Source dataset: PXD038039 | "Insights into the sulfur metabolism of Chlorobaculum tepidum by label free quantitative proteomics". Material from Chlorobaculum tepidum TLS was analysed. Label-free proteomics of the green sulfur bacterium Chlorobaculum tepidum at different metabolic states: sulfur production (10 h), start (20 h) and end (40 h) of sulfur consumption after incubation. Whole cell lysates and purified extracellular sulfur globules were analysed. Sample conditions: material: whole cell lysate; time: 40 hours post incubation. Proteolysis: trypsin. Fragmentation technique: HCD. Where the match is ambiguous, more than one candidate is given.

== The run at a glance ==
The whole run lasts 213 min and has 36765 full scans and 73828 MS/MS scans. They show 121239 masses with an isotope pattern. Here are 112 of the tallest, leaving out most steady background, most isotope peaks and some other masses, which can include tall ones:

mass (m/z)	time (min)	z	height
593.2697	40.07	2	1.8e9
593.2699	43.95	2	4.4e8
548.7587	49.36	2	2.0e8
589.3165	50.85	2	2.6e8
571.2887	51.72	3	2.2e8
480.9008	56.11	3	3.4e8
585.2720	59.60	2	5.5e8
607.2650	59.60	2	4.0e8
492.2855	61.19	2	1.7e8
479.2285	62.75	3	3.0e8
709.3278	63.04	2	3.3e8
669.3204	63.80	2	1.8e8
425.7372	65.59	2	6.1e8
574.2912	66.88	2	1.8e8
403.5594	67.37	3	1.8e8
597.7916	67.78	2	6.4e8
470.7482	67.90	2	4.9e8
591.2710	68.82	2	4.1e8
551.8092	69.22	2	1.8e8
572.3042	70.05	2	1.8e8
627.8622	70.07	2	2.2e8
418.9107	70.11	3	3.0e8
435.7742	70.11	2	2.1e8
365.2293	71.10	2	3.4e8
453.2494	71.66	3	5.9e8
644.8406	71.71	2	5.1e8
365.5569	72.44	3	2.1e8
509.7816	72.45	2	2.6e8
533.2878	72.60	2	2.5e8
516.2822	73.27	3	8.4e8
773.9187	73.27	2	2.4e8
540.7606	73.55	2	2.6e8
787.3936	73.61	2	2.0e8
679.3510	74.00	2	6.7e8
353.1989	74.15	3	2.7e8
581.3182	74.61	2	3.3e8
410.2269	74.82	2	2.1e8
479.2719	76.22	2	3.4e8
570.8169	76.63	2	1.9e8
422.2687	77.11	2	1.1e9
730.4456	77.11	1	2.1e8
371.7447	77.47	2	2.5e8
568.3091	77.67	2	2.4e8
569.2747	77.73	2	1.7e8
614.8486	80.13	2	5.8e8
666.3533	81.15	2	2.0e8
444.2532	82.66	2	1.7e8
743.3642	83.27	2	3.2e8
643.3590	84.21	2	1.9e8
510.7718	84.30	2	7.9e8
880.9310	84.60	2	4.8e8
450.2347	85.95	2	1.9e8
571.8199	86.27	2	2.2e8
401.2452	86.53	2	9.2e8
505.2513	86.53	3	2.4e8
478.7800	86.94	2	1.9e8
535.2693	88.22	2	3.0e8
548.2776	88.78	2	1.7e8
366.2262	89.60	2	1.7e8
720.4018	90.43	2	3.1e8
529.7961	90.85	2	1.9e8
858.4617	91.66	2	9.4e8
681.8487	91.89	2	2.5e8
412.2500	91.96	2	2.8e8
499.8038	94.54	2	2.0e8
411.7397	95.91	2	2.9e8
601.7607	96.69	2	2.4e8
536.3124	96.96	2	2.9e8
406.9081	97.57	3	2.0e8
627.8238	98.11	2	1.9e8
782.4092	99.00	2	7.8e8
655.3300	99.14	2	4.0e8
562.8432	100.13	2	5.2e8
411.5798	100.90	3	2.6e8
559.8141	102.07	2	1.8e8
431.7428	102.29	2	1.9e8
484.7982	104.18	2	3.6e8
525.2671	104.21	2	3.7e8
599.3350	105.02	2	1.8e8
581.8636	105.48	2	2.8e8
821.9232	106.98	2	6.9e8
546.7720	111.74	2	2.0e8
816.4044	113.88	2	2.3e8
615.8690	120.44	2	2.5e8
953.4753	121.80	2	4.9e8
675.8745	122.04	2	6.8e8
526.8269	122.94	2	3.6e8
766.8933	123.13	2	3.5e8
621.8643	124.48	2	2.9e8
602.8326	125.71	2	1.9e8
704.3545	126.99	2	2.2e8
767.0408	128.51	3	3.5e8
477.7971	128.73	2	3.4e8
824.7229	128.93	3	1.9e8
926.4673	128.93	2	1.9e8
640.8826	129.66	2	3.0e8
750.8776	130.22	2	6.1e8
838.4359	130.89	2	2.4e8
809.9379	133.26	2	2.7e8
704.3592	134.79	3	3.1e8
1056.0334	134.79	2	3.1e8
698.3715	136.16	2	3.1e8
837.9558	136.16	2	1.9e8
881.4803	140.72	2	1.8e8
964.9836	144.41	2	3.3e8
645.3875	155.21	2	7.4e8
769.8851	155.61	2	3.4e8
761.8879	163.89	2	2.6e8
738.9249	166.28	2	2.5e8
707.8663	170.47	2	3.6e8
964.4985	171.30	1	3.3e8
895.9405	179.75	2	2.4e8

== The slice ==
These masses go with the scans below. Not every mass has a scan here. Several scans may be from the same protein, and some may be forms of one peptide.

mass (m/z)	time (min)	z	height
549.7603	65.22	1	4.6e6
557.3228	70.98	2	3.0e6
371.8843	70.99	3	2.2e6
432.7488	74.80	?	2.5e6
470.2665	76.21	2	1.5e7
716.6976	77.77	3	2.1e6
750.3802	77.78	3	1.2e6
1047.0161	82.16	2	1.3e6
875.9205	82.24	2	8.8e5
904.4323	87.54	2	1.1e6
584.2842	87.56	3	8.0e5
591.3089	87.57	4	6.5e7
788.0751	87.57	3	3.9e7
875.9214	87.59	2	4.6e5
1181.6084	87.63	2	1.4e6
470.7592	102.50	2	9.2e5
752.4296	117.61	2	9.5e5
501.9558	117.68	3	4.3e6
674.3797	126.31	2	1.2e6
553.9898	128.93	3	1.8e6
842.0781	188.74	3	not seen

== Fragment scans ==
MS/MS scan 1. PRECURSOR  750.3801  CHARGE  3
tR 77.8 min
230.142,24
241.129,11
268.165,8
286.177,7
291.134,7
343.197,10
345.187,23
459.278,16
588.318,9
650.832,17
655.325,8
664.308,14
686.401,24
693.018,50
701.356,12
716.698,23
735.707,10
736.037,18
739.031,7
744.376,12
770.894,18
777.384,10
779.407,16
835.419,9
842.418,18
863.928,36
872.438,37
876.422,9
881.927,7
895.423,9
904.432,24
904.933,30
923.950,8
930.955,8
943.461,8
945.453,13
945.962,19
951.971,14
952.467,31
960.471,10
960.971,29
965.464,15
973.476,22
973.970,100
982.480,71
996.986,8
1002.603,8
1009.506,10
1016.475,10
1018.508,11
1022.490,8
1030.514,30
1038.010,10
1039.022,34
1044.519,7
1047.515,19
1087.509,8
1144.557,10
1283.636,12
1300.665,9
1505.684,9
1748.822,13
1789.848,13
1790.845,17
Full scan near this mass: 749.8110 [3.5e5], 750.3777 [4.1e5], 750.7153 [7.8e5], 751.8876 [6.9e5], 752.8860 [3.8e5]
Ions assigned: {"y4": 459.278, "y4++": 230.142, "y5": 588.318, "y6++": 345.187, "y12": 1300.665, "y12++": 650.832, "y14++": 779.407, "y16++": 872.438, "y18++": 982.480, "y18+++": 655.325, "y19++": 1039.022, "y19+++": 693.018, "y20+++": 716.698, "b3": 286.177, "b4": 343.197, "b17": 1790.845, "b20++": 1038.010, "y9-NH3": 1016.475, "y10-NH3": 1087.509, "y12-NH3": 1283.636, "y14-NH3++": 770.894, "y15-NH3++": 835.419, "y16-NH3++": 863.928, "y17-NH3++": 945.453, "y18-H2O++": 973.476, "y18-NH3++": 973.970, "y19-NH3++": 1030.514, "b3-H2O": 268.165, "prec-H2O+++": 744.376, "y17-NH3++ iso1": 945.962}
Best hit: TAIGYGETRPVATNETEAGRR
Confidence: near certain
Source protein: OmpA family protein (CT1353, Q8KCR0)

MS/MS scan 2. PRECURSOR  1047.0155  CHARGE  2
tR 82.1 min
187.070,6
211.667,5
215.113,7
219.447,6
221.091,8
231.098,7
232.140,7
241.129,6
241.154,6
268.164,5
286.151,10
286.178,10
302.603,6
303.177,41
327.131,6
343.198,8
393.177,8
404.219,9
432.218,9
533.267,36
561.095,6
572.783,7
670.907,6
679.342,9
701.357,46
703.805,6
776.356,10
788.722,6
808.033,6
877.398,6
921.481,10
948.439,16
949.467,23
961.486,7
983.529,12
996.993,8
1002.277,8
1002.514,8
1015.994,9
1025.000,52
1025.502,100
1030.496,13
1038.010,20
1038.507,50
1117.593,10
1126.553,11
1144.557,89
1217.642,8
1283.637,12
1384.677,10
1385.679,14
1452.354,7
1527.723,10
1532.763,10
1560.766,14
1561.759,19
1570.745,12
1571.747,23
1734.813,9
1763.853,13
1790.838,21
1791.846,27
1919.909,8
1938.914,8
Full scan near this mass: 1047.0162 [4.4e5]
Compared with scan 1, the neutral mass is about 156.10 Da lighter. The peaks in common include scan 1's b3, b4 and b17. Moved by the same mass, divided by the ion's charge: scan 1's y4 to 303.177 (y3 here), y5 to 432.218 (y4 here), y12 to 1144.557 (y11 here), y12++ to 572.783 (y11++ here), y14++ to 701.357 (y13++ here).
Ions assigned: {"y2": 232.140, "y3": 303.177, "y4": 432.218, "y5": 533.267, "y7": 776.356, "y8": 877.398, "y9": 948.439, "y11": 1144.557, "y11++": 572.783, "y13++": 701.357, "b3": 286.178, "b4": 343.198, "b9": 949.467, "b15": 1560.766, "b17": 1790.838, "y2-NH3": 215.113, "y3-NH3": 286.151, "y11-H2O": 1126.553, "y12-NH3": 1283.637, "y13-NH3": 1384.677, "y15-NH3": 1570.745, "b3-H2O": 268.164, "a9": 921.481, "a15": 1532.763, "prec-H2O++": 1038.010, "prec-NH3++": 1038.507, "internal GE": 187.070, "internal GY": 221.091, "internal ET": 231.098, "y13-NH3 iso1": 1385.679, "b15 iso1": 1561.759, "y15-NH3 iso1": 1571.747, "b17 iso1": 1791.846}
Best hit: TAIGYGETRPVATNETEAGR
Confidence: near certain
Source protein: OmpA family protein (CT1353, Q8KCR0)

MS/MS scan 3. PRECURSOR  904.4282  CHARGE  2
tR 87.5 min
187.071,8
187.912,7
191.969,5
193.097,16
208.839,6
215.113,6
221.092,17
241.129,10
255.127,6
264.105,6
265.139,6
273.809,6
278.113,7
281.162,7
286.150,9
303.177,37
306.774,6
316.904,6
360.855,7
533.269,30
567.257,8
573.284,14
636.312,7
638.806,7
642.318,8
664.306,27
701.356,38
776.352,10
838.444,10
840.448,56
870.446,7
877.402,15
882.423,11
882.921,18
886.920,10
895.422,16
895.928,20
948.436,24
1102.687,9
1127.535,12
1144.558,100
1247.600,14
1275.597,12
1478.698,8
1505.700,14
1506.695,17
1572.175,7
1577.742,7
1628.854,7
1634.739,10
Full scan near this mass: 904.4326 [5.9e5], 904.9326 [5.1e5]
Compared with scan 2, the neutral mass is about 285.17 Da lighter. The peaks in common include that scan's y3, y5, y7, y8, y9, y11 and y13++. Shifted by that mass: that scan's b9 to 664.306 (b6 here), b15 to 1275.597 (b12 here).
Ions assigned: {"y3": 303.177, "y5": 533.269, "y7": 776.352, "y8": 877.402, "y9": 948.436, "y11": 1144.558, "y13++": 701.356, "b2": 221.092, "b3": 278.113, "b6": 664.306, "b12": 1275.597, "y2-NH3": 215.113, "y3-NH3": 286.150, "y11-NH3": 1127.535, "y12-NH3++": 642.318, "a2": 193.097, "a6": 636.312, "a12": 1247.600, "prec-H2O++": 895.422, "internal GE": 187.071, "prec-H2O++ iso1": 895.928}
Best hit: GYGETRPVATNETEAGR
Confidence: near certain
Source protein: OmpA family protein (CT1353, Q8KCR0)

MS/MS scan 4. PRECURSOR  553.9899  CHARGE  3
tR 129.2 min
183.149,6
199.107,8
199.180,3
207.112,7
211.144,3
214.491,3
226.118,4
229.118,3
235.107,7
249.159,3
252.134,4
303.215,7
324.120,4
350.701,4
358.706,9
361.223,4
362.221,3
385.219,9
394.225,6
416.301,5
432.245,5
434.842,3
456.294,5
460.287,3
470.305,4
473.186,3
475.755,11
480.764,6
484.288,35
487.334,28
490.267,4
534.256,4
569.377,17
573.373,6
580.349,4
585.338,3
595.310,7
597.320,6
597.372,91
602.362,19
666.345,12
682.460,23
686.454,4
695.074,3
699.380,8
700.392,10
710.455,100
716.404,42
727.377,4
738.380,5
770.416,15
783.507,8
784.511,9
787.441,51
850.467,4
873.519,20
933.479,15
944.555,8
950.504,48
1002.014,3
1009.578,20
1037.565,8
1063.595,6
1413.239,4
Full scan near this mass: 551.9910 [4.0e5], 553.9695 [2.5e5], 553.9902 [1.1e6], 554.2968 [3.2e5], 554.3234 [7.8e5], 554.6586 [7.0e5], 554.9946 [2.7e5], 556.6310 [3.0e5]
Ions assigned: {"y2": 303.215, "y3": 416.301, "y4": 487.334, "y5": 602.362, "y6": 716.404, "y6++": 358.706, "y7": 787.441, "y7++": 394.225, "y8": 950.504, "y8++": 475.755, "y9": 1063.595, "b3": 385.219, "b4": 484.288, "b5": 597.372, "b6": 710.455, "b7": 873.519, "b8": 944.555, "y4-NH3": 470.305, "y5-NH3": 585.338, "y6-NH3": 699.380, "y7-NH3": 770.416, "y8-NH3": 933.479, "b5-NH3": 580.349, "a4": 456.294, "a5": 569.377, "a6": 682.460, "internal YA-CO": 207.112, "internal VE": 229.118, "internal YA": 235.107}
Best hit: RVEVLIYANDALKR
Confidence: near certain
Source protein: OmpA family protein (CT1353, Q8KCR0)

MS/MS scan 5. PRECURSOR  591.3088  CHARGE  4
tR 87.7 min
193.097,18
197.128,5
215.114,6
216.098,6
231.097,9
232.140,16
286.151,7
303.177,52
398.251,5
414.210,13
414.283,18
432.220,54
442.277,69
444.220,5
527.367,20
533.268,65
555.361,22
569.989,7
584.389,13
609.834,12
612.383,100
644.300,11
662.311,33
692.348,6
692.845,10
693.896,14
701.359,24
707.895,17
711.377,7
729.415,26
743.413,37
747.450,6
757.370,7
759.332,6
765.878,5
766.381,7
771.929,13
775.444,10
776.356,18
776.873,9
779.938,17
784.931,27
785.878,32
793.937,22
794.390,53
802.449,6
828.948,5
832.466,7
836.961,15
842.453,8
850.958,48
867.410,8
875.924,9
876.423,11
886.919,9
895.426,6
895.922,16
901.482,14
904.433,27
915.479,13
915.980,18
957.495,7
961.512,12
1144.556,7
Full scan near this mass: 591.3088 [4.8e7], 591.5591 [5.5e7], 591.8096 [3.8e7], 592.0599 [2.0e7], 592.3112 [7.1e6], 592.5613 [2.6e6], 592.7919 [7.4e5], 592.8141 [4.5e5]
Compared with scan 2, this peptide measures about 269.19 Da heavier. Recurring here: scan 2's y2, y3, y4, y5, y7, y11 and y13++. Shifted by that mass: that scan's b3 to 555.361 (b5 here), b4 to 612.383 (b6 here).
Ions assigned: {"y2": 232.140, "y3": 303.177, "y4": 432.220, "y5": 533.268, "y6": 662.311, "y7": 776.356, "y11": 1144.556, "y13++": 701.359, "y14++": 765.878, "y15++": 794.390, "y16++": 875.924, "y17++": 904.433, "b4": 442.277, "b5": 555.361, "b6": 612.383, "b7": 775.444, "b8": 832.466, "b9": 961.512, "b11++": 609.834, "b13++": 707.895, "b14++": 743.413, "b15++": 793.937, "b16++": 850.958, "b17++": 915.479, "y2-NH3": 215.114, "y3-NH3": 286.151, "y4-H2O": 414.210, "y6-H2O": 644.300, "y7-NH3": 759.332, "y13-H2O++": 692.348, "y13-NH3++": 692.845, "y14-NH3++": 757.370, "y15-NH3++": 785.878, "y16-NH3++": 867.410, "y17-H2O++": 895.426, "y17-NH3++": 895.922, "b15-H2O++": 784.931, "b18-NH3++": 957.495, "a4": 414.283, "a5": 527.367, "a6": 584.389, "a7": 747.450, "internal PV": 197.128, "internal TN": 216.098, "internal ET": 231.097, "internal GETR": 444.220, "y14++ iso1": 766.381, "y16++ iso1": 876.423, "b17++ iso1": 915.980}
Best hit: RLTAIGYGETRPVATNETEAGR
Confidence: near certain
Source protein: OmpA family protein (CT1353, Q8KCR0)

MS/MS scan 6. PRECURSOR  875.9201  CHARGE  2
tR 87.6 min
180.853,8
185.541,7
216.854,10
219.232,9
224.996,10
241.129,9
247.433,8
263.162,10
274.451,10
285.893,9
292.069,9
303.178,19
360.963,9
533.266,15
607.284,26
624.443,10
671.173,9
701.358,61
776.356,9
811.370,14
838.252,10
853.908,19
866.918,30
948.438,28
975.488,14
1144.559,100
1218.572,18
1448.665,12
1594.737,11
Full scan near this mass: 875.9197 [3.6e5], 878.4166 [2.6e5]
Relative to scan 3, the neutral mass is about 57.02 Da lighter. Shared peaks include that scan's y3, y5, y7, y9, y11 and y13++. Moved by the same mass: that scan's b6 to 607.284 (b5 here), b12 to 1218.572 (b11 here).
Ions assigned: {"y3": 303.178, "y5": 533.266, "y7": 776.356, "y9": 948.438, "y11": 1144.559, "y13++": 701.358, "b5": 607.284, "b9": 975.488, "b11": 1218.572, "b13": 1448.665, "prec-H2O++": 866.918}
Best hit: YGETRPVATNETEAGR
Confidence: very likely
Source protein: OmpA family protein (CT1353, Q8KCR0)

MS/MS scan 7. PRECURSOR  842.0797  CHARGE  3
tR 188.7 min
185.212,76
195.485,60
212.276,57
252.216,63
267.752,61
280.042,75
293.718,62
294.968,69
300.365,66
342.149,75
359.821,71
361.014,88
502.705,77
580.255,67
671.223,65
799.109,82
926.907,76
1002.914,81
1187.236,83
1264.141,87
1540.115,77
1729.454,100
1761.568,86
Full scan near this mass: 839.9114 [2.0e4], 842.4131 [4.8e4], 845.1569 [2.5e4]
Ions assigned: none made
Best hit: unknown

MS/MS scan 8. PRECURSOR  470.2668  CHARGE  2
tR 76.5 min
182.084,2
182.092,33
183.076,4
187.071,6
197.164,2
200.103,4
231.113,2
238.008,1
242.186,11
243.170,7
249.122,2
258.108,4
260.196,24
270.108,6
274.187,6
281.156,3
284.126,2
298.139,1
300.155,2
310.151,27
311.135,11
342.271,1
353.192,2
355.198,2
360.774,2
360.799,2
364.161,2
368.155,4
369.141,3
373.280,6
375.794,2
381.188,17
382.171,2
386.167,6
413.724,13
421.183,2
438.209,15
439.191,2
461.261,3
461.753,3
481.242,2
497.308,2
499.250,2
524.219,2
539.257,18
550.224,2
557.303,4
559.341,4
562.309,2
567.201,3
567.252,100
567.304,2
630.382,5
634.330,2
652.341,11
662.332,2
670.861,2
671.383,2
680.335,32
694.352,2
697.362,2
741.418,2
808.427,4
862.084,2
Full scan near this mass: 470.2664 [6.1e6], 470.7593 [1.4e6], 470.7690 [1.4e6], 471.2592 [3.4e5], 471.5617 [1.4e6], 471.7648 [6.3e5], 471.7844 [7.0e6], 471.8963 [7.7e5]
Ions assigned: none made
Best hit: no peptide assigned

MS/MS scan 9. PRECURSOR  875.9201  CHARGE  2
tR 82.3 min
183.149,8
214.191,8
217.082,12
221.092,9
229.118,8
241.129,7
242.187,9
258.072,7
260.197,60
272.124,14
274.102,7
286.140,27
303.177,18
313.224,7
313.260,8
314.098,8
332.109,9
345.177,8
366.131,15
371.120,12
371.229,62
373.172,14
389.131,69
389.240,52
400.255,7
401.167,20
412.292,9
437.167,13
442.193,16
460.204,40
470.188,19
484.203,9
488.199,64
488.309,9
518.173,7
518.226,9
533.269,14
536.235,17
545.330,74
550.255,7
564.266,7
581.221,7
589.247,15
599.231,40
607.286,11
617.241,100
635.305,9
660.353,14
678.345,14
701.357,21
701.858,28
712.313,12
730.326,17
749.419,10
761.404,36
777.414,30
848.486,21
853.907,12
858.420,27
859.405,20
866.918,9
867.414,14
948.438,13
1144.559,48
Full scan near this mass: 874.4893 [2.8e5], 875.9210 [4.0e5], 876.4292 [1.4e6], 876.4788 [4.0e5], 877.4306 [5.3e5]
The same precursor as scan 6, but 5 min earlier. Shared peaks include that scan's b5, y3, y5, y9, y11 and y13++.
Ions assigned: {"y3": 303.177, "y5": 533.269, "y9": 948.438, "y11": 1144.559, "y13++": 701.357, "b2": 221.092, "b5": 607.286, "y11-NH3++": 564.266, "prec-H2O++": 866.918, "prec-NH3++": 867.414, "y13++ iso1": 701.858}
Best hit: YGETRPVATNETEAGR
Confidence: likely
Source protein: OmpA family protein (CT1353, Q8KCR0), if the peptide is right

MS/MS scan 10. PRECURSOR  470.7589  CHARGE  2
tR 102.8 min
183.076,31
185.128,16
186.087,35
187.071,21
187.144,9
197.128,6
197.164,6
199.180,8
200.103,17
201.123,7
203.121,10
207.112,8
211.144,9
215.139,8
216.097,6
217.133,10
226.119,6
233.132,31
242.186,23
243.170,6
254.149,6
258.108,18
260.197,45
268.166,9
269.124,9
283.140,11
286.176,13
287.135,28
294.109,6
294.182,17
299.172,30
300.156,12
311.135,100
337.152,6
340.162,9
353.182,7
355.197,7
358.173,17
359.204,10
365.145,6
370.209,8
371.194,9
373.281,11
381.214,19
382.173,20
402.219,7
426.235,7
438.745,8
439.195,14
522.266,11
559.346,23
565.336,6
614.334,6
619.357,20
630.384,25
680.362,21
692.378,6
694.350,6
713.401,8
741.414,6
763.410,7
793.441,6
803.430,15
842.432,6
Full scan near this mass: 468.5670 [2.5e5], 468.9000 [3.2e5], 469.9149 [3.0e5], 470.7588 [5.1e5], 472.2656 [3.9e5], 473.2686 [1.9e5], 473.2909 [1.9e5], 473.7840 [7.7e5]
Ions assigned: {"y2": 260.197, "y3": 373.281, "y5": 559.346, "y6": 630.384, "b2": 183.076, "b3": 311.135, "b4": 382.173, "b5": 439.195, "y2-H2O": 242.186, "y2-NH3": 243.170, "y7-NH3": 741.414, "b3-NH3": 294.109, "b4-NH3": 365.145, "a3": 283.140, "internal AGE": 258.108, "internal GEL": 300.156, "internal AGEL": 371.194}
Best hit: [-17.0265]-QAQAGELKL
Confidence: near certain
Source protein: OmpA family protein (CT1353, Q8KCR0)

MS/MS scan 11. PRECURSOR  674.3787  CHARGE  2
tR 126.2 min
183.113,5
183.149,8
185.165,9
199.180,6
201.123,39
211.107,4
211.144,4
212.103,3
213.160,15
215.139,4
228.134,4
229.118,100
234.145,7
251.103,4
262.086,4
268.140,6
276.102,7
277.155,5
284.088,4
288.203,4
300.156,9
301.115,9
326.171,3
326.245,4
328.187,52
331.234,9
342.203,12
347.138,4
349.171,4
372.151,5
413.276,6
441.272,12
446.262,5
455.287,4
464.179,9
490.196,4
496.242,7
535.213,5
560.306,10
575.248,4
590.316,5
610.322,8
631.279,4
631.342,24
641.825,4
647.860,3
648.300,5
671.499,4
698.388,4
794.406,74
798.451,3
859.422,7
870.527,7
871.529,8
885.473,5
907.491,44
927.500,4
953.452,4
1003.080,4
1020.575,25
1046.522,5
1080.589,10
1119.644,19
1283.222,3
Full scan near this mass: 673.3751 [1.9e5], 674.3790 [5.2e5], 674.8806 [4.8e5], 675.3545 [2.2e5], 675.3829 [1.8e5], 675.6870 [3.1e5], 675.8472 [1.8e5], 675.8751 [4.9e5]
Ions assigned: {"y3": 331.234, "y4": 446.262, "y5": 560.306, "y6": 631.342, "y7": 794.406, "y8": 907.491, "y9": 1020.575, "y10": 1119.644, "b2": 229.118, "b3": 328.187, "b4": 441.272, "b2-H2O": 211.107, "b8-NH3": 885.473, "a2": 201.123, "a4": 413.276, "internal VL-CO": 185.165, "internal VL": 213.160, "internal IY": 277.155, "internal DAL": 300.156, "internal AND": 301.115, "internal VLI": 326.245, "internal EVL": 342.203, "internal ANDA": 372.151, "internal EVLI": 455.287, "internal YAND": 464.179}
Best hit: VEVLIYANDALK
Confidence: near certain
Source protein: OmpA family protein (CT1353, Q8KCR0)

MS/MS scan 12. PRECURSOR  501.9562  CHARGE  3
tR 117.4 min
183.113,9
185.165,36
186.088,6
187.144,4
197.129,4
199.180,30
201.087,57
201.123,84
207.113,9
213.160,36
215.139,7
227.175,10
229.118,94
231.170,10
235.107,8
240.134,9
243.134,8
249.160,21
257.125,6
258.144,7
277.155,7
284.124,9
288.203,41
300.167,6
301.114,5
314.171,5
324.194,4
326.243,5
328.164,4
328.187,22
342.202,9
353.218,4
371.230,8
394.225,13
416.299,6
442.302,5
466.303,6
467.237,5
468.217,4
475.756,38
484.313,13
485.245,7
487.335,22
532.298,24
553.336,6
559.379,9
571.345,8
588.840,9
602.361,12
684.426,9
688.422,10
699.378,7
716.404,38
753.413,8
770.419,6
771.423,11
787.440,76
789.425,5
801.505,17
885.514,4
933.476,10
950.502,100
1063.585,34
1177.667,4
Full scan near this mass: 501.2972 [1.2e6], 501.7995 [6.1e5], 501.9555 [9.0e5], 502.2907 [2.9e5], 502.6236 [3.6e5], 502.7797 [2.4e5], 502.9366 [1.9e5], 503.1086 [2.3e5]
Against scan 4, this peptide measures about 156.10 Da lighter. The peaks in common include scan 4's y4, y5, y6, y7, y7++, y8, y8++ and y9. Shifted by that mass: that scan's b3 to 229.118 (b2 here), b4 to 328.187 (b3 here).
Ions assigned: {"y3": 416.299, "y4": 487.335, "y5": 602.361, "y6": 716.404, "y7": 787.440, "y7++": 394.225, "y8": 950.502, "y8++": 475.756, "y9": 1063.585, "y9++": 532.298, "y10++": 588.840, "b2": 229.118, "b3": 328.187, "y6-NH3": 699.378, "y7-NH3": 770.419, "y8-NH3": 933.476, "a2": 201.123, "internal VL-CO": 185.165, "internal AN": 186.088, "internal LI-CO": 199.180, "internal YA-CO": 207.113, "internal VL": 213.160, "internal LI": 227.175, "internal YA": 235.107, "internal IY-CO": 249.160, "internal IY": 277.155, "internal AND": 301.114, "internal EVL-H2O": 324.194, "internal VLI": 326.243, "internal EVL": 342.202}
Best hit: VEVLIYANDALKR
Confidence: near certain
Source protein: OmpA family protein (CT1353, Q8KCR0)
Probably co-isolated: AELEKLSLV [z=2] - b2 201.087, y2 231.170, b3 314.171, y5 559.379, y6 688.422, b7 771.423, y7 801.505

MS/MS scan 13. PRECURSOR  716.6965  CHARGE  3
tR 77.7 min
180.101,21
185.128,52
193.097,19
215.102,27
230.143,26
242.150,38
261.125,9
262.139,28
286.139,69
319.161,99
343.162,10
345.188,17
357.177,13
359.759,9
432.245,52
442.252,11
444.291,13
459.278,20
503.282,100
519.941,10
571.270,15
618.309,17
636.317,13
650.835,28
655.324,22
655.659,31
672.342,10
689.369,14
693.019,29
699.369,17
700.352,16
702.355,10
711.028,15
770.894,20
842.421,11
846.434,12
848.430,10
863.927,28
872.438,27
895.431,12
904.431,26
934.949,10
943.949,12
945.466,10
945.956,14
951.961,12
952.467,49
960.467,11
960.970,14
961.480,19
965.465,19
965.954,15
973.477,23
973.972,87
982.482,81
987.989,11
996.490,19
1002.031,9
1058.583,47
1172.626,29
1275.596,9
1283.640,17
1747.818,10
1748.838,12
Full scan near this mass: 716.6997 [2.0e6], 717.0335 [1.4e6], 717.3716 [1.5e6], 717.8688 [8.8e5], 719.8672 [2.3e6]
Compared with scan 1, the neutral mass is about 101.05 Da lighter. The two peak together, so the shorter may have broken off the longer in the ion source. The peaks in common include that scan's y4, y4++, y6++, y12++, y16++, y18++, y18+++ and y19+++. Moved by the same mass: that scan's b3 to 185.128 (b2 here), b4 to 242.150 (b3 here).
Ions assigned: {"y4": 459.278, "y4++": 230.143, "y6": 689.369, "y6++": 345.188, "y12++": 650.835, "y16++": 872.438, "y17+++": 636.317, "y18++": 982.482, "y18+++": 655.324, "y19+++": 693.019, "b2": 185.128, "b3": 242.150, "b8": 848.430, "y4-NH3": 442.252, "y6-NH3": 672.342, "y12-NH3": 1283.640, "y14-NH3++": 770.894, "y16-NH3++": 863.927, "y18-H2O++": 973.477, "y18-NH3++": 973.972, "prec-NH3+++": 711.028, "y18+++ iso1": 655.659}
Best hit: AIGYGETRPVATNETEAGRR
Confidence: very likely
Source protein: OmpA family protein (CT1353, Q8KCR0)

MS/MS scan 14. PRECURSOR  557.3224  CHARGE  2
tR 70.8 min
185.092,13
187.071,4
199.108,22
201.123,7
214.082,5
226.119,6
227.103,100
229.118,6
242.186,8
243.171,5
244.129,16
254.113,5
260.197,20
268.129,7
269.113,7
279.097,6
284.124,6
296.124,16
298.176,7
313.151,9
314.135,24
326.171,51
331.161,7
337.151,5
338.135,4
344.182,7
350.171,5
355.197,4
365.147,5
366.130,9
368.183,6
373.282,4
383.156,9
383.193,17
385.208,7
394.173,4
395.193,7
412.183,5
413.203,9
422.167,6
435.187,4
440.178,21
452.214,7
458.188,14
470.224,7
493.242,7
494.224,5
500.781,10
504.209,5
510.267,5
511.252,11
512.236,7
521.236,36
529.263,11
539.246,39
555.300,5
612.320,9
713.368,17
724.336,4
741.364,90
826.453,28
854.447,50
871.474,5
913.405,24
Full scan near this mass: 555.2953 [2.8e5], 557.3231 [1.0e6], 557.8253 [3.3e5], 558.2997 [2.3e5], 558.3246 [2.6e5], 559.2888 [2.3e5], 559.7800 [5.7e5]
Compared with scan 10, the neutral mass is about 173.13 Da heavier. The peaks in common include scan 10's y2 and y3. Moved by the same mass: scan 10's b4 to 555.300 (b5 here), b5 to 612.320 (b6 here).
Ions assigned: {"y2": 260.197, "y3": 373.282, "b5": 555.300, "b6": 612.320, "b7": 741.364, "b8": 854.447, "y2-H2O": 242.186, "y2-NH3": 243.171, "b7-NH3": 724.336, "a7": 713.368, "a8": 826.453}
Best hit: RQAQAGELKL
Confidence: very likely
Source protein: OmpA family protein (CT1353, Q8KCR0)

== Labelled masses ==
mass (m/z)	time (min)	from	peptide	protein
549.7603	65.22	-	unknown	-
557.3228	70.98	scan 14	RQAQAGELKL	OmpA family protein (Q8KCR0)
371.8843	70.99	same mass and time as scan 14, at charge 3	RQAQAGELKL	OmpA family protein (Q8KCR0)
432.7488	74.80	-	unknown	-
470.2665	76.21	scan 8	unknown	-
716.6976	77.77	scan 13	AIGYGETRPVATNETEAGRR	OmpA family protein (Q8KCR0)
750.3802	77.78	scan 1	TAIGYGETRPVATNETEAGRR	OmpA family protein (Q8KCR0)
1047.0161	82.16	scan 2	TAIGYGETRPVATNETEAGR	OmpA family protein (Q8KCR0)
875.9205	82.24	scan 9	YGETRPVATNETEAGR (uncertain)	OmpA family protein (Q8KCR0), if the peptide is right
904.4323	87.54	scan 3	GYGETRPVATNETEAGR	OmpA family protein (Q8KCR0)
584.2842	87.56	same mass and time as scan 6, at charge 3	YGETRPVATNETEAGR	OmpA family protein (Q8KCR0)
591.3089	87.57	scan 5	RLTAIGYGETRPVATNETEAGR	OmpA family protein (Q8KCR0)
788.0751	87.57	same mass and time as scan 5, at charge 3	RLTAIGYGETRPVATNETEAGR	OmpA family protein (Q8KCR0)
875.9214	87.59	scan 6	YGETRPVATNETEAGR	OmpA family protein (Q8KCR0)
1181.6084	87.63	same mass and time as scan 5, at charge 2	RLTAIGYGETRPVATNETEAGR	OmpA family protein (Q8KCR0)
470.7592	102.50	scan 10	[-17.0265]-QAQAGELKL	OmpA family protein (Q8KCR0)
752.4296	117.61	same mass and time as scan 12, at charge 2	VEVLIYANDALKR	OmpA family protein (Q8KCR0)
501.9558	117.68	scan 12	VEVLIYANDALKR	OmpA family protein (Q8KCR0)
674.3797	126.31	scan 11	VEVLIYANDALK	OmpA family protein (Q8KCR0)
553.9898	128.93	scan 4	RVEVLIYANDALKR	OmpA family protein (Q8KCR0)
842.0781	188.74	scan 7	unknown	-

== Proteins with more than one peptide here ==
- Scans 1, 2, 3, 4, 5, 6, 10, 11, 12, 13 and 14: 11 peptides of OmpA family protein (CT1353, Q8KCR0). These scans cover residues 183-205 and 209-231 of its 231 residues. Scan 9 may belong here too.